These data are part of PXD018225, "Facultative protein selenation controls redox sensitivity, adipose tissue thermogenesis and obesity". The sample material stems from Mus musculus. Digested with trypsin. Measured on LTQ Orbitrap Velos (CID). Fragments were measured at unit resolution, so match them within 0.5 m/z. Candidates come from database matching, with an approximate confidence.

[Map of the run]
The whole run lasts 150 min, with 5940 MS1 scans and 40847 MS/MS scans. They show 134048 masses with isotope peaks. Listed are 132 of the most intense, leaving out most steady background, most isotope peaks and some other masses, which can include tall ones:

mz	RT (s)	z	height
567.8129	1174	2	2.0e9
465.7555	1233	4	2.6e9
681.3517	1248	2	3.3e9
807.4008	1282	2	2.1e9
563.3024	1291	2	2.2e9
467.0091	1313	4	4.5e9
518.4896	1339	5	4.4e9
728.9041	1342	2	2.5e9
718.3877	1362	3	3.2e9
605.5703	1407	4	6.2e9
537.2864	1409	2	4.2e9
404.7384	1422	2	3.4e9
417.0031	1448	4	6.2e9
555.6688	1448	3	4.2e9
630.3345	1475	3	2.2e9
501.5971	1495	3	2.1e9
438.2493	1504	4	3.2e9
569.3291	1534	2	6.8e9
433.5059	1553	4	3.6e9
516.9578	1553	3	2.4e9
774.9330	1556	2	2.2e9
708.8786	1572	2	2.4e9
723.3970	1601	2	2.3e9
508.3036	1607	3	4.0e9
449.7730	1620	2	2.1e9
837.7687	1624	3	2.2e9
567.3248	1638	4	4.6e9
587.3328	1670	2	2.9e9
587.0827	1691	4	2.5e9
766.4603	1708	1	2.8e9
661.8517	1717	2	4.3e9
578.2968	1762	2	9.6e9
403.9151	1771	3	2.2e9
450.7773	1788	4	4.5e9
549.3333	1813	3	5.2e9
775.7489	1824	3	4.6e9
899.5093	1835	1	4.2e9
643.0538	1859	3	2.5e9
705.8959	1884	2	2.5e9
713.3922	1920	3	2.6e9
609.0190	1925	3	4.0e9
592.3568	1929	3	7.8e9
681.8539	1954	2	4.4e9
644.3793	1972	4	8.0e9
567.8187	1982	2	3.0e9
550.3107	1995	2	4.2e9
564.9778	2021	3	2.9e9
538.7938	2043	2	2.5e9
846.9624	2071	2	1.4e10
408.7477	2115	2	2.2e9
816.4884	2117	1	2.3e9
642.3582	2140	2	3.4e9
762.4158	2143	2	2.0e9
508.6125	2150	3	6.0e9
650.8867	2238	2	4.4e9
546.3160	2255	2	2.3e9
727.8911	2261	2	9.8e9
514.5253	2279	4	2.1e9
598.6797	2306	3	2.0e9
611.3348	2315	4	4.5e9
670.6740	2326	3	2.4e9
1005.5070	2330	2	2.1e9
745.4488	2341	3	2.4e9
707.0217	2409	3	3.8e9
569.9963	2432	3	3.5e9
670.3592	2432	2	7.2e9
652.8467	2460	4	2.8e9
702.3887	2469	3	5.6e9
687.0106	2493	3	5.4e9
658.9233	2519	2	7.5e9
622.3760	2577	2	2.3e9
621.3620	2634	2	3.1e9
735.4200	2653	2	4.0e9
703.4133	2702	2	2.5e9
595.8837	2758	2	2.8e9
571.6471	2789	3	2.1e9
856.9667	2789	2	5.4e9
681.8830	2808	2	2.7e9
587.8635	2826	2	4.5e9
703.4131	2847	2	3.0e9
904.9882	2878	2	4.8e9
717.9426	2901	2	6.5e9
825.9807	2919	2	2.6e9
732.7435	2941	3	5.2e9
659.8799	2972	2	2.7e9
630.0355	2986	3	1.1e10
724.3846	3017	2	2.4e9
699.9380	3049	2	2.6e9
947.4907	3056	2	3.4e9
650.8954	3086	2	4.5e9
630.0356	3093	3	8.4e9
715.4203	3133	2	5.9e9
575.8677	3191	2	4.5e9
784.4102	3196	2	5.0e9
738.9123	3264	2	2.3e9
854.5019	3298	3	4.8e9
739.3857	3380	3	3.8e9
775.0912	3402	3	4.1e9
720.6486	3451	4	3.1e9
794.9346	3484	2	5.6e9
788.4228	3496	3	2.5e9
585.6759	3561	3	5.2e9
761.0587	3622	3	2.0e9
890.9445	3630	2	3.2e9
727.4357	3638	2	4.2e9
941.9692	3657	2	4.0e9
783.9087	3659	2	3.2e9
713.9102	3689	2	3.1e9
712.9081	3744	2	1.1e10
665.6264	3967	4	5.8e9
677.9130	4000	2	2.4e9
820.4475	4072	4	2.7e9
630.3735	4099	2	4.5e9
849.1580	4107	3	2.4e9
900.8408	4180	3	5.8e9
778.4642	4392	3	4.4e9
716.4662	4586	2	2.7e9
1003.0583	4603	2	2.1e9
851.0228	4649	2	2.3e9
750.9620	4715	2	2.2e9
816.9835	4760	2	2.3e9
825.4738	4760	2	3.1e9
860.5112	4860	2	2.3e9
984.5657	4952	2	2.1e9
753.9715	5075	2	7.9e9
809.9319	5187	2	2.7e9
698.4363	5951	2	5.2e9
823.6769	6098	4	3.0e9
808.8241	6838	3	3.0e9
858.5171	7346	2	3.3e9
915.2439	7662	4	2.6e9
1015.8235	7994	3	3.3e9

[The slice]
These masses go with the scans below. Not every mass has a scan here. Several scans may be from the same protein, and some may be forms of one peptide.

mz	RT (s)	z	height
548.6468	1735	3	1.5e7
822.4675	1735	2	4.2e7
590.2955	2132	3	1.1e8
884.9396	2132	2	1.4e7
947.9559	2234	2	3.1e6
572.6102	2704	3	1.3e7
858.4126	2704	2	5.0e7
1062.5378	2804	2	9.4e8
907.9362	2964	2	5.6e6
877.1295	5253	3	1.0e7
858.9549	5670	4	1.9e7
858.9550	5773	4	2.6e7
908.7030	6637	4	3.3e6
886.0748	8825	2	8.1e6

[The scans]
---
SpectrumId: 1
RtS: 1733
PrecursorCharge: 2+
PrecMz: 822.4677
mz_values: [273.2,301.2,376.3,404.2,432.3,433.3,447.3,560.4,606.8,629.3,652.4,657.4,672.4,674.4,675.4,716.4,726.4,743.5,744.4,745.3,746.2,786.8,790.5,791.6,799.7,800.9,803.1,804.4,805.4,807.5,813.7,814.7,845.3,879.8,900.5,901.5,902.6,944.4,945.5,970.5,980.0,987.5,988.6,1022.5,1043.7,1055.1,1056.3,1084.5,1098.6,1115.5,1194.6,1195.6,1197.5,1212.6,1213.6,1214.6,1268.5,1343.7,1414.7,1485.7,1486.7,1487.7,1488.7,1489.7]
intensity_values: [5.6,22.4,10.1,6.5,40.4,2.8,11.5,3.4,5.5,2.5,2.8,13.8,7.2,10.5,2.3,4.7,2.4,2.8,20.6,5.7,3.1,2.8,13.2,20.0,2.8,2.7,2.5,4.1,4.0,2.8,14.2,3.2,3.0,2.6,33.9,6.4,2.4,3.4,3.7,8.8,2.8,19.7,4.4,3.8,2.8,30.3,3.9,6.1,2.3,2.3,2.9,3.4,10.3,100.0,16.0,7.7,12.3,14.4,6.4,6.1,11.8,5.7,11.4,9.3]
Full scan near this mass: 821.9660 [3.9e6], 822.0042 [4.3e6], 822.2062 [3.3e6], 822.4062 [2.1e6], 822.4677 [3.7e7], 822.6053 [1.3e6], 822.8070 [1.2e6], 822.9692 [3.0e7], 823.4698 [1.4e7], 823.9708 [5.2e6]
Annotation:
- a1, 273.2
- b1, 301.2
- y1, 376.3
- a2, 404.2
- b2, 432.3
- b2 13C, 433.3
- y2, 447.3
- y3, 560.4
- y9++, 606.8
- a4, 629.3
- b4, 657.4
- y10++, 672.4
- y4, 674.4
- y4 13C, 675.4
- a5, 716.4
- b5-H2O, 726.4
- b5, 744.4
- b5 13C, 745.3
- precursor-H2O++, 813.7
- y6, 900.5
- y6 13C, 901.5
- b7, 970.5
- y7, 987.5
- y7 13C, 988.6
- b8, 1084.5
- y8-NH3, 1098.6
- y8, 1115.5
- y9-H2O, 1194.6
- y9-NH3, 1195.6
- b9, 1197.5
- y9, 1212.6
- y9 13C, 1213.6
- b10, 1268.5
- y10, 1343.7
Candidate: [+229.1629]-AMPQSPENIAK[+229.1629], 0.99

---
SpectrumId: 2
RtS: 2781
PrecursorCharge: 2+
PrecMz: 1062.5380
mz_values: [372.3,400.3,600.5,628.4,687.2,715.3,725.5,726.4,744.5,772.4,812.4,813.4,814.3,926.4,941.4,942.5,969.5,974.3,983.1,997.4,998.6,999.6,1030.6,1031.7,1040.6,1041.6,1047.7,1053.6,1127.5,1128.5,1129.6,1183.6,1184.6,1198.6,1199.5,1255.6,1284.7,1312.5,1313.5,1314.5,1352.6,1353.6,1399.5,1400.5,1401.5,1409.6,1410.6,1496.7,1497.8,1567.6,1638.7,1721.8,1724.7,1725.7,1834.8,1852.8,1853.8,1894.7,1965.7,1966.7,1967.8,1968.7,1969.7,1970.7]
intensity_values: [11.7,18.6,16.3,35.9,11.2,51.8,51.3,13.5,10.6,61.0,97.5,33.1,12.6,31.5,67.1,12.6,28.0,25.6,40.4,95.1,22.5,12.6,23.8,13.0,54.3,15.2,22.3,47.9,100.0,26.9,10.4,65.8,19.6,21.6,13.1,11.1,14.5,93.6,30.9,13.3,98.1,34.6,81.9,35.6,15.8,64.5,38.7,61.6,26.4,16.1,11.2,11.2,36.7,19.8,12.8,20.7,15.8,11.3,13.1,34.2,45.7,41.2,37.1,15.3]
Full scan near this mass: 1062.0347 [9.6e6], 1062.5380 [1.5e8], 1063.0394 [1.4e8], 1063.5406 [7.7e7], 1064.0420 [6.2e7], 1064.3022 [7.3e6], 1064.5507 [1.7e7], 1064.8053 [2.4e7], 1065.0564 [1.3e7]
Annotation:
- a2, 372.3
- b2, 400.3
- y6 or b3, 628.4
- a4, 687.2
- b4, 715.3
- y7, 725.5
- y7 13C, 726.4
- a5, 744.5
- b5, 772.4
- y8, 812.4
- y8 13C, 813.4
- b7, 926.4
- y9, 941.4
- y9 13C, 942.5
- a8, 969.5
- b8, 997.4
- b8 13C, 998.6
- precursor-H2O++, 1053.6
- y11, 1127.5
- y11 13C, 1128.5
- b10, 1183.6
- b10 13C, 1184.6
- y12, 1198.6
- y12 13C, 1199.5
- y13, 1255.6
- b11, 1312.5
- b11 13C, 1313.5
- y14, 1352.6
- y14 13C, 1353.6
- b12, 1399.5
- b12 13C, 1400.5
- y15, 1409.6
- y15 13C, 1410.6
- y16, 1496.7
- y16 13C, 1497.8
- b14, 1567.6
- b15, 1638.7
- b16-H2O, 1721.8
- y17, 1724.7
- y17 13C, 1725.7
- b17-H2O, 1834.8
- b17, 1852.8
- b17 13C, 1853.8
Candidate: [+229.1629]-GLC[+125.0477]SGPGAGEESPAATLPR, 0.99

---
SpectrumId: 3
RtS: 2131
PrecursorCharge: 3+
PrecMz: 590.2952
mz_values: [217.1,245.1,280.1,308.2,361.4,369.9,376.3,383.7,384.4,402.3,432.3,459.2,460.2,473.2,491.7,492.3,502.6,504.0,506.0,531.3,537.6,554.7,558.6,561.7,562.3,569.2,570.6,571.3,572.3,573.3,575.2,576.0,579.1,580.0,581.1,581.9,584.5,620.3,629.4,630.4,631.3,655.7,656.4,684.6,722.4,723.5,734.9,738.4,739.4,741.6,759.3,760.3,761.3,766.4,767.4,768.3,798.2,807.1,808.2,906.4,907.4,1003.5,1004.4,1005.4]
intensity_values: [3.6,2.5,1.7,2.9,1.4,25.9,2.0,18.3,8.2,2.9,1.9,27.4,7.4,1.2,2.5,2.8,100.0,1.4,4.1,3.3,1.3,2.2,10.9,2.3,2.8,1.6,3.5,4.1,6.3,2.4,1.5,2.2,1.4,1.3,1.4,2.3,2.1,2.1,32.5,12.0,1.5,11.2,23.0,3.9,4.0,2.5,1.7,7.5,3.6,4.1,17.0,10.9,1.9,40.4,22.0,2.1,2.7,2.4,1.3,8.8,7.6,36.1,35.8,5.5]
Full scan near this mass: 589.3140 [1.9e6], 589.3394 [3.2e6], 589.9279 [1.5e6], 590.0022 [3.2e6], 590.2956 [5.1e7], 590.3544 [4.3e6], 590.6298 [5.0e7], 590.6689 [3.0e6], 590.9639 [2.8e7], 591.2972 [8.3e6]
Annotation:
- b5++, 383.7
- y3, 402.3
- b2, 459.2
- b2 13C, 460.2
- y7++, 502.6
- y4, 531.3
- b3, 572.3
- b3 13C, 573.3
- b4, 629.4
- b4 13C, 630.4
- y10++, 655.7
- a5, 738.4
- y5, 759.3
- y5 13C, 760.3
- b5, 766.4
- b5 13C, 767.4
- y6, 906.4
- y7, 1003.5
Candidate: [+229.1629]-NDLGHPFC[+125.0477]ENLR, 0.99

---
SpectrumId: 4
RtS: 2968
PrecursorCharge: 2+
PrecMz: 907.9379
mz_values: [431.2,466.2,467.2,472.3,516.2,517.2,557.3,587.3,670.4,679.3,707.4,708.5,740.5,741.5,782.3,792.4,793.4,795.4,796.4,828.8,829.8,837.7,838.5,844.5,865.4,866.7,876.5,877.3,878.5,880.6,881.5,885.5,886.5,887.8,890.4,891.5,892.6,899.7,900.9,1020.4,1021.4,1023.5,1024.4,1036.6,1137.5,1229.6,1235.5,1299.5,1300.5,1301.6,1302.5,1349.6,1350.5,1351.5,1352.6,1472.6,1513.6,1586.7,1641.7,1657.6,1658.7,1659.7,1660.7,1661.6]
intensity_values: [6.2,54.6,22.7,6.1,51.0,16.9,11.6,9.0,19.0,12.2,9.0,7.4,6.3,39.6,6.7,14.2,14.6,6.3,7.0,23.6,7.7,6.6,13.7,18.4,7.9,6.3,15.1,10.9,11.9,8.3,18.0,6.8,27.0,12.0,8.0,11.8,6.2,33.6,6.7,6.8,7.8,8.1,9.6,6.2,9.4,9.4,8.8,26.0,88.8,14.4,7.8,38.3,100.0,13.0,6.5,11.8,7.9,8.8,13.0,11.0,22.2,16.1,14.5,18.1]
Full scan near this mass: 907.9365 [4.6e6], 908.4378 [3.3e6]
Annotation:
- y3, 466.2
- y3 13C, 467.2
- b3, 516.2
- b3 13C, 517.2
- b4, 679.3
- b5, 792.4
- y6, 795.4
- precursor-NH3++, 899.7
- b6, 1020.4
- y7, 1023.5
- y9, 1299.5
- b9, 1349.6
Candidate: [+229.1629]-NGDYLC[+125.0477]TLDYQR, 0.99

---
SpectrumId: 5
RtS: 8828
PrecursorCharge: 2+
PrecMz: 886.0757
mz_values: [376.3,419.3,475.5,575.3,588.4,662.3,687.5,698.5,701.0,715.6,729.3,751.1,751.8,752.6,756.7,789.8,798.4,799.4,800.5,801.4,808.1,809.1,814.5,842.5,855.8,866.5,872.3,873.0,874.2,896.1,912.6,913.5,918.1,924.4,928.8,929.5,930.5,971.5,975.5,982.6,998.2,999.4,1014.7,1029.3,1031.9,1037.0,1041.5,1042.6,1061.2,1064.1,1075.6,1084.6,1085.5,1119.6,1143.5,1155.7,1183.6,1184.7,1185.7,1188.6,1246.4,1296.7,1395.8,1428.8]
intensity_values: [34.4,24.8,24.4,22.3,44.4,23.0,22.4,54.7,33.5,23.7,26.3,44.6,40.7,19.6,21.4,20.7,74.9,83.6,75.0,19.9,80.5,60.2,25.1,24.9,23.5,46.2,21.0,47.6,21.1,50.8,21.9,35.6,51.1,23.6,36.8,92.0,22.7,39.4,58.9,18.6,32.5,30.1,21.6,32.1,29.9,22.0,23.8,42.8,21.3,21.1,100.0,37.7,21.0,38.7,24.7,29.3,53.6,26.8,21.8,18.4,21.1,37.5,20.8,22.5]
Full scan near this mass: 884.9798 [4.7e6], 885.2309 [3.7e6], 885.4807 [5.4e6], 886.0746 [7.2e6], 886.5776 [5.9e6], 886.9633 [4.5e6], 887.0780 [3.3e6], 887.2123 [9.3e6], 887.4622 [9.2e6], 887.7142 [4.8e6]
Annotation:
- y1, 376.3
- y3, 588.4
- y4, 687.5
- b5, 729.3
- a6, 814.5
- b6, 842.5
- y6-NH3, 912.6
- y6, 929.5
- y6 13C, 930.5
- b7, 971.5
- y7, 1042.6
- b8, 1084.6
- b8 13C, 1085.5
- y8, 1155.7
- b9, 1183.6
- b9 13C, 1184.7
- b10, 1296.7
- b11, 1395.8
- y11, 1428.8
Candidate: [+229.1629]-ISGEIIELVLVK[+229.1629], 0.99

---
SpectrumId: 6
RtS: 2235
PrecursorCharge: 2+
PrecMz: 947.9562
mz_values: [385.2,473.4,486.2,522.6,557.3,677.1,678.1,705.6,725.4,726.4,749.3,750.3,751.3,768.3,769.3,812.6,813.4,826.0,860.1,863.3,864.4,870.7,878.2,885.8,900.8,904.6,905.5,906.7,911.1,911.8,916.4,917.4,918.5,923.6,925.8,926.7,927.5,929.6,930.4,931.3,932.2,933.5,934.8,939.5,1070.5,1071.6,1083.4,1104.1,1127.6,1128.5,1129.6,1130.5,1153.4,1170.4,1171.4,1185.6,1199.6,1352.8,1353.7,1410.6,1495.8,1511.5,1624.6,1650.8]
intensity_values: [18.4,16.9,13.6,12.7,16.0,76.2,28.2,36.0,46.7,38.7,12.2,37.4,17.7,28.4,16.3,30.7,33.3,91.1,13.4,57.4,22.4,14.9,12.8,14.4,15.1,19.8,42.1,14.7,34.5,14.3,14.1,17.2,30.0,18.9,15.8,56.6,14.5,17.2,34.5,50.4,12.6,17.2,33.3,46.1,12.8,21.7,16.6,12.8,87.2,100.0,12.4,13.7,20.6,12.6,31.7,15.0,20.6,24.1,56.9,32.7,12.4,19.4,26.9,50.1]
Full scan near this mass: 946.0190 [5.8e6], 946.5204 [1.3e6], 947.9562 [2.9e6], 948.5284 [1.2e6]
Against scan 2, this peptide measures about 229.16 Da lighter. Recurring here: that scan's y7, y8, y11 and y14. Moved by the same mass: that scan's b8 to 768.3, b11 to 1083.4, b12 to 1170.4.
Annotation:
- y3, 385.2
- b4 or y4, 486.2
- y5, 557.3
- y14++, 677.1
- y15++, 705.6
- y7, 725.4
- y16++, 749.3
- b8-H2O, 750.3
- b8-H2O 13C, 751.3
- b8, 768.3
- b8 13C, 769.3
- y8, 812.6
- y17++, 863.3
- y9-H2O, 923.6
- y10, 1070.5
- b11, 1083.4
- y11, 1127.6
- b12, 1170.4
- y14, 1352.8
Candidate: GLC[+125.0477]SGPGAGEESPAATLPR, 0.99

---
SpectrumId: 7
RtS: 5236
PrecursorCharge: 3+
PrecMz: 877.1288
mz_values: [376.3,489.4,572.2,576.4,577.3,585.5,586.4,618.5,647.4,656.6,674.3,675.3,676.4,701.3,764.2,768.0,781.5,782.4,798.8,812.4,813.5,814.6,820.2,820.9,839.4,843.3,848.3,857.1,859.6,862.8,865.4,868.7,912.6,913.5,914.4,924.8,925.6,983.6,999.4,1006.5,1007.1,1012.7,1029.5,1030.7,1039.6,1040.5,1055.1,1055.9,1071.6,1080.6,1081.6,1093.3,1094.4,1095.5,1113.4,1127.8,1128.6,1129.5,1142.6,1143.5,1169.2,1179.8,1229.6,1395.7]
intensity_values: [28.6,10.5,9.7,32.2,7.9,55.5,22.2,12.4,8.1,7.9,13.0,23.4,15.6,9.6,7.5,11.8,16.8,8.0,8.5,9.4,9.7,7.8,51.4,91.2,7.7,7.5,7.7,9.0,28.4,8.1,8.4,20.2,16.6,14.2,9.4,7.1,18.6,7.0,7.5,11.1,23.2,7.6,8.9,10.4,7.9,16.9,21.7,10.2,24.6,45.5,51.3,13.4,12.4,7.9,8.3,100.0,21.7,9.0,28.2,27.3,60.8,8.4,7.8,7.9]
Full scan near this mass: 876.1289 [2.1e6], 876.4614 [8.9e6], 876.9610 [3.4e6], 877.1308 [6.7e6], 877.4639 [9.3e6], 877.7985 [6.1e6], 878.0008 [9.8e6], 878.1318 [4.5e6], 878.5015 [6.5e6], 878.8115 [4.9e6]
Annotation:
- y1, 376.3
- y2, 489.4
- y3, 618.5
- y4, 781.5
- y4 13C, 782.4
- b6, 813.5
- y6, 999.4
- b8, 1029.5
- y7-NH3, 1039.6
- y18++, 1113.4
- b9, 1142.6
- b10, 1229.6
Candidate: [+229.1629]-ATAIQVTDISGGC[+125.0477]GAM[+15.9949]YEIK[+229.1629] selected as M+2, 0.90

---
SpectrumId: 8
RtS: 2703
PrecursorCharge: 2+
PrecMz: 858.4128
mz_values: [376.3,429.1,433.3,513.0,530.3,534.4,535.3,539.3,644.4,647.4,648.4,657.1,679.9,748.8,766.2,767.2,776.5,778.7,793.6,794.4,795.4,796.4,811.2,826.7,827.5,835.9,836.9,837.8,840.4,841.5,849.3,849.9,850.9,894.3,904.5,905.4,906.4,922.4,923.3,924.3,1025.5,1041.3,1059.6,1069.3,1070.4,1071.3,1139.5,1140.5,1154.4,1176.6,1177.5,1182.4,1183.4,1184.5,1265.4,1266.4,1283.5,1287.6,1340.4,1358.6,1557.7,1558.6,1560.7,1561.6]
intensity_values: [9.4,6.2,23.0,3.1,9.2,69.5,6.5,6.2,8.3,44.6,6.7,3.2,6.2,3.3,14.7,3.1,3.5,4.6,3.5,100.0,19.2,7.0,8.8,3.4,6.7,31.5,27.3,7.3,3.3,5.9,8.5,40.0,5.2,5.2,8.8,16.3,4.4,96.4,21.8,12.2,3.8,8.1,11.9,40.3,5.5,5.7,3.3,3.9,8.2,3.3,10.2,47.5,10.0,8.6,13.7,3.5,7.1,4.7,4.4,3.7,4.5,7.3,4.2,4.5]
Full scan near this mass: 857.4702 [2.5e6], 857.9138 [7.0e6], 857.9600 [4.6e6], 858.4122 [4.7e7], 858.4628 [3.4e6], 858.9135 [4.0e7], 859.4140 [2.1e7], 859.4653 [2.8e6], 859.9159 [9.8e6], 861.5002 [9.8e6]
Annotation:
- y1, 376.3
- b3, 429.1
- y2, 433.3
- y7++, 530.3
- y3, 534.4
- y3 13C, 535.3
- y8++, 644.4
- y4, 647.4
- y4 13C, 648.4
- b4, 657.1
- y9++, 679.9
- a5, 766.2
- y5-H2O, 776.5
- y5, 794.4
- y5 13C, 795.4
- precursor-H2O++, 849.3
- a6, 894.3
- y6-H2O, 904.5
- b6 or y6, 922.4
- a7, 1041.3
- y7, 1059.6
- b7, 1069.3
- b7 13C, 1070.4
- a8, 1154.4
- b8, 1182.4
- b8 13C, 1183.4
- b9-H2O, 1265.4
- b9, 1283.5
- y8, 1287.6
- b10, 1340.4
- y9, 1358.6
Candidate: C[+125.0477]EAC[+125.0477]HQFITGK[+229.1629], 0.99

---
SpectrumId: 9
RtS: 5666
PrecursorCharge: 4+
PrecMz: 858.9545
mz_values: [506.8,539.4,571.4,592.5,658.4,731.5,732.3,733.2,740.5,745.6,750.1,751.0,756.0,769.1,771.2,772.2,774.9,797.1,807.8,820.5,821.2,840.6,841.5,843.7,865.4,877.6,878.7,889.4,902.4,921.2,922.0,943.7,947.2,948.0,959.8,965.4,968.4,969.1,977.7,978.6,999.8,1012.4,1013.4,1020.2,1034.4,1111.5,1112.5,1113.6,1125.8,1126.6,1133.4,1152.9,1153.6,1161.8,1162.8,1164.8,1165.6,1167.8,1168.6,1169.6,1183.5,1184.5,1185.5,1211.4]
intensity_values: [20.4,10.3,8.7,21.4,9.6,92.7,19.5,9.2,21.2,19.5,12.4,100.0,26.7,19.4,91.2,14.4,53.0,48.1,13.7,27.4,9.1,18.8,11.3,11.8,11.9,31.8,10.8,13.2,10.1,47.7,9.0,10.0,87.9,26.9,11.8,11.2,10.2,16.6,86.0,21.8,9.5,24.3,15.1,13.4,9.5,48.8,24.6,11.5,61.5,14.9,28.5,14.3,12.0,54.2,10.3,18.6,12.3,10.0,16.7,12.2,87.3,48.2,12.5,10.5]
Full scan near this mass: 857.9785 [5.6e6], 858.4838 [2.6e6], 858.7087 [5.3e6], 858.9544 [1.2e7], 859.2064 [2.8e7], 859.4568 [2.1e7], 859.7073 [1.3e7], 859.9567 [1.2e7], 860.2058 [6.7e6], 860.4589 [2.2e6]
Annotation:
- y2, 539.4
- b12-H2O++, 731.5
- b12++, 740.5
- y8++, 771.2
- y16+++, 774.9
- b13++, 797.1
- b14++, 840.6
- b6, 865.4
- y10++, 877.6
- y11++, 921.2
- b16++, 947.2
- y12++, 977.7
- b7, 1012.4
- b7 13C, 1013.4
- b8, 1111.5
- b8 13C, 1112.5
- b17++, 1125.8
- y15++, 1133.4
- y16++, 1161.8
- b9, 1168.6
- b9 13C, 1169.6
- y7, 1183.5
- y7 13C, 1184.5
- y17++, 1211.4
Candidate: [+229.1629]-GYEN[+0.9840]GNFVGPTIISNVK[+229.1629]PSMTC[+125.0477]YK[+229.1629], 0.75 or [+229.1629]-GYENGN[+0.9840]FVGPTIISNVK[+229.1629]PSMTC[+125.0477]YK[+229.1629], 0.15
Localization is not certain.

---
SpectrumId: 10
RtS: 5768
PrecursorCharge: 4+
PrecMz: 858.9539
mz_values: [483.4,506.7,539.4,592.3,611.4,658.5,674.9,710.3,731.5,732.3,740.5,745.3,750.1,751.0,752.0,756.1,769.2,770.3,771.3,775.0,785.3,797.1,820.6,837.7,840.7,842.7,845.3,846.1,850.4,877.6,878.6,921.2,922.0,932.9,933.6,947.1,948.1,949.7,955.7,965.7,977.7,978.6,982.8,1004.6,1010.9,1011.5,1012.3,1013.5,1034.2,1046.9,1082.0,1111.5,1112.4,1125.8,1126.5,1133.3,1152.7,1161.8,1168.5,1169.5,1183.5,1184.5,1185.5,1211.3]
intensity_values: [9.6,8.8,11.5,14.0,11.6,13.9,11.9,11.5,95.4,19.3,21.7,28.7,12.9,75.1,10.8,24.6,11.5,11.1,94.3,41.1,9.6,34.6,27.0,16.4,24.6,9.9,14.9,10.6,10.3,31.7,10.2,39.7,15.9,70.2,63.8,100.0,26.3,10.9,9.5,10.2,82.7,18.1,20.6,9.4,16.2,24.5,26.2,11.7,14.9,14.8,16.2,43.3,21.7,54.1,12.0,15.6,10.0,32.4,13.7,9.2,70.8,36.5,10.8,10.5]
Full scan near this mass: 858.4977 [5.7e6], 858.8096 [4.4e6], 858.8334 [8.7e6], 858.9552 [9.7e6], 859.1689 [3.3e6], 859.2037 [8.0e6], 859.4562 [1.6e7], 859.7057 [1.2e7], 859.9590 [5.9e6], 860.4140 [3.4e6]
Annotation:
- y2, 539.4
- y7++, 592.3
- b12-H2O++, 731.5
- b12++, 740.5
- y16+++, 775.0
- b13++, 797.1
- y9++, 820.6
- y10++, 877.6
- y11++, 921.2
- b16++, 947.1
- y12++, 977.7
- b7, 1012.3
- b7 13C, 1013.5
- y13++, 1034.2
- b8, 1111.5
- b8 13C, 1112.4
- b17++, 1125.8
- y15++, 1133.3
- y16++, 1161.8
- b9, 1168.5
- b9 13C, 1169.5
- y7, 1183.5
- y7 13C, 1184.5
- y17++, 1211.3
Candidate: [+229.1629]-GYEN[+0.9840]GNFVGPTIISNVK[+229.1629]PSMTC[+125.0477]YK[+229.1629], 0.75 or [+229.1629]-GYENGN[+0.9840]FVGPTIISNVK[+229.1629]PSMTC[+125.0477]YK[+229.1629], 0.15
Localization is not certain.

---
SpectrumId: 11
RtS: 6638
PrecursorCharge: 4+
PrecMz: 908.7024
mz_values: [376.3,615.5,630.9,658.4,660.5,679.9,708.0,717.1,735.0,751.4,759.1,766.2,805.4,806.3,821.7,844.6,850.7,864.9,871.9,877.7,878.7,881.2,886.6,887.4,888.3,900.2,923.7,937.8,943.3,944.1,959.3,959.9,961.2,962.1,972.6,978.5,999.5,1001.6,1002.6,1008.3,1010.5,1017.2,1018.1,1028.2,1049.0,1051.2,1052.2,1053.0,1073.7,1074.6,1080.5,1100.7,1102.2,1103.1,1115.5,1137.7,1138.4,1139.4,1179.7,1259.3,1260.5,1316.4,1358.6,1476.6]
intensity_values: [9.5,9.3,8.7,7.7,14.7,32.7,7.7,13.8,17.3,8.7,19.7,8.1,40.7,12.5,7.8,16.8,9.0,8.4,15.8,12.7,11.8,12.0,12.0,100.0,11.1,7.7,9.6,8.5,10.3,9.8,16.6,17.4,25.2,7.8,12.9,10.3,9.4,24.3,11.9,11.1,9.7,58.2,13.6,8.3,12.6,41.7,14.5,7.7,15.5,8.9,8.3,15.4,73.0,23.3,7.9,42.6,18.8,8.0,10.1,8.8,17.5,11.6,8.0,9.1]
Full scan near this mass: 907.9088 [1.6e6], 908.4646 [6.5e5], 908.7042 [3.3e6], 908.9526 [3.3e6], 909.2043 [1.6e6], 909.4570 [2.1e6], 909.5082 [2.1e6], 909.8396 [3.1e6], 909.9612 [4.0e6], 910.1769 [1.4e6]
Annotation:
- y1, 376.3
- b3, 658.4
- b9++, 679.9
- y9++, 708.0
- y4, 751.4
- b4, 805.4
- b4 13C, 806.3
- y12++, 844.6
- b22+++, 923.7
- y23+++, 943.3
- y14++, 959.9
- b23+++, 961.2
- y6 or b6, 1001.6
- y15++, 1017.2
- y16++, 1073.7
- b18-H2O++, 1100.7
- y17++, 1102.2
- b7, 1115.5
- y18++, 1137.7
- y20++, 1259.3
- y21++ or b21++, 1316.4
- b9, 1358.6
Candidate: [+229.1629]-LWEFPVNNEAGLDDDGSEFHEHIFLDK[+229.1629], 0.99

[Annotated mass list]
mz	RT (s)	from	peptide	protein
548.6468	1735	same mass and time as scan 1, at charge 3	[+229.1629]-AMPQSPENIAK[+229.1629]	Vps13c
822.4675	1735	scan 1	[+229.1629]-AMPQSPENIAK[+229.1629]	Vps13c
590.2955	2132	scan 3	[+229.1629]-NDLGHPFC[+125.0477]ENLR	Agl
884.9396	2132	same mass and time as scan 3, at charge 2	[+229.1629]-NDLGHPFC[+125.0477]ENLR	Agl
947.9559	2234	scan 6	GLC[+125.0477]SGPGAGEESPAATLPR	Pgrmc2
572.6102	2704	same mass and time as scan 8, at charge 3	C[+125.0477]EAC[+125.0477]HQFITGK[+229.1629]	Ablim1
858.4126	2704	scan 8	C[+125.0477]EAC[+125.0477]HQFITGK[+229.1629]	Ablim1
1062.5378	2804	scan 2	[+229.1629]-GLC[+125.0477]SGPGAGEESPAATLPR	Pgrmc2
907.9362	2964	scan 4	[+229.1629]-NGDYLC[+125.0477]TLDYQR	Ablim1
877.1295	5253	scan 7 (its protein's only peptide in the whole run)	[+229.1629]-ATAIQVTDISGGC[+125.0477]GAM[+15.9949]YEIK[+229.1629] selected as M+2	Bola3 (rests on one peptide)
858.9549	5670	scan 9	[+229.1629]-GYEN[+0.9840]GNFVGPTIISNVK[+229.1629]PSMTC[+125.0477]YK[+229.1629] (site uncertain)	Aldh6a1
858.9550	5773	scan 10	[+229.1629]-GYEN[+0.9840]GNFVGPTIISNVK[+229.1629]PSMTC[+125.0477]YK[+229.1629] (site uncertain)	Aldh6a1
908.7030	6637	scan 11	[+229.1629]-LWEFPVNNEAGLDDDGSEFHEHIFLDK[+229.1629]	Mrps31
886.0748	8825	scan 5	[+229.1629]-ISGEIIELVLVK[+229.1629]	Vps13c

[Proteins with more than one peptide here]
- Scans 1 and 5: 2 peptides of Intermembrane lipid transfer protein VPS13C (Vps13c, Q8BX70). These scans cover residues 2062-2072 and 2701-2712 of its 3748 residues.
- Scans 4 and 8: 2 peptides of Actin-binding LIM protein 1 (Ablim1, Q8K4G5). These scans cover residues 141-152 and 285-295 of its 861 residues.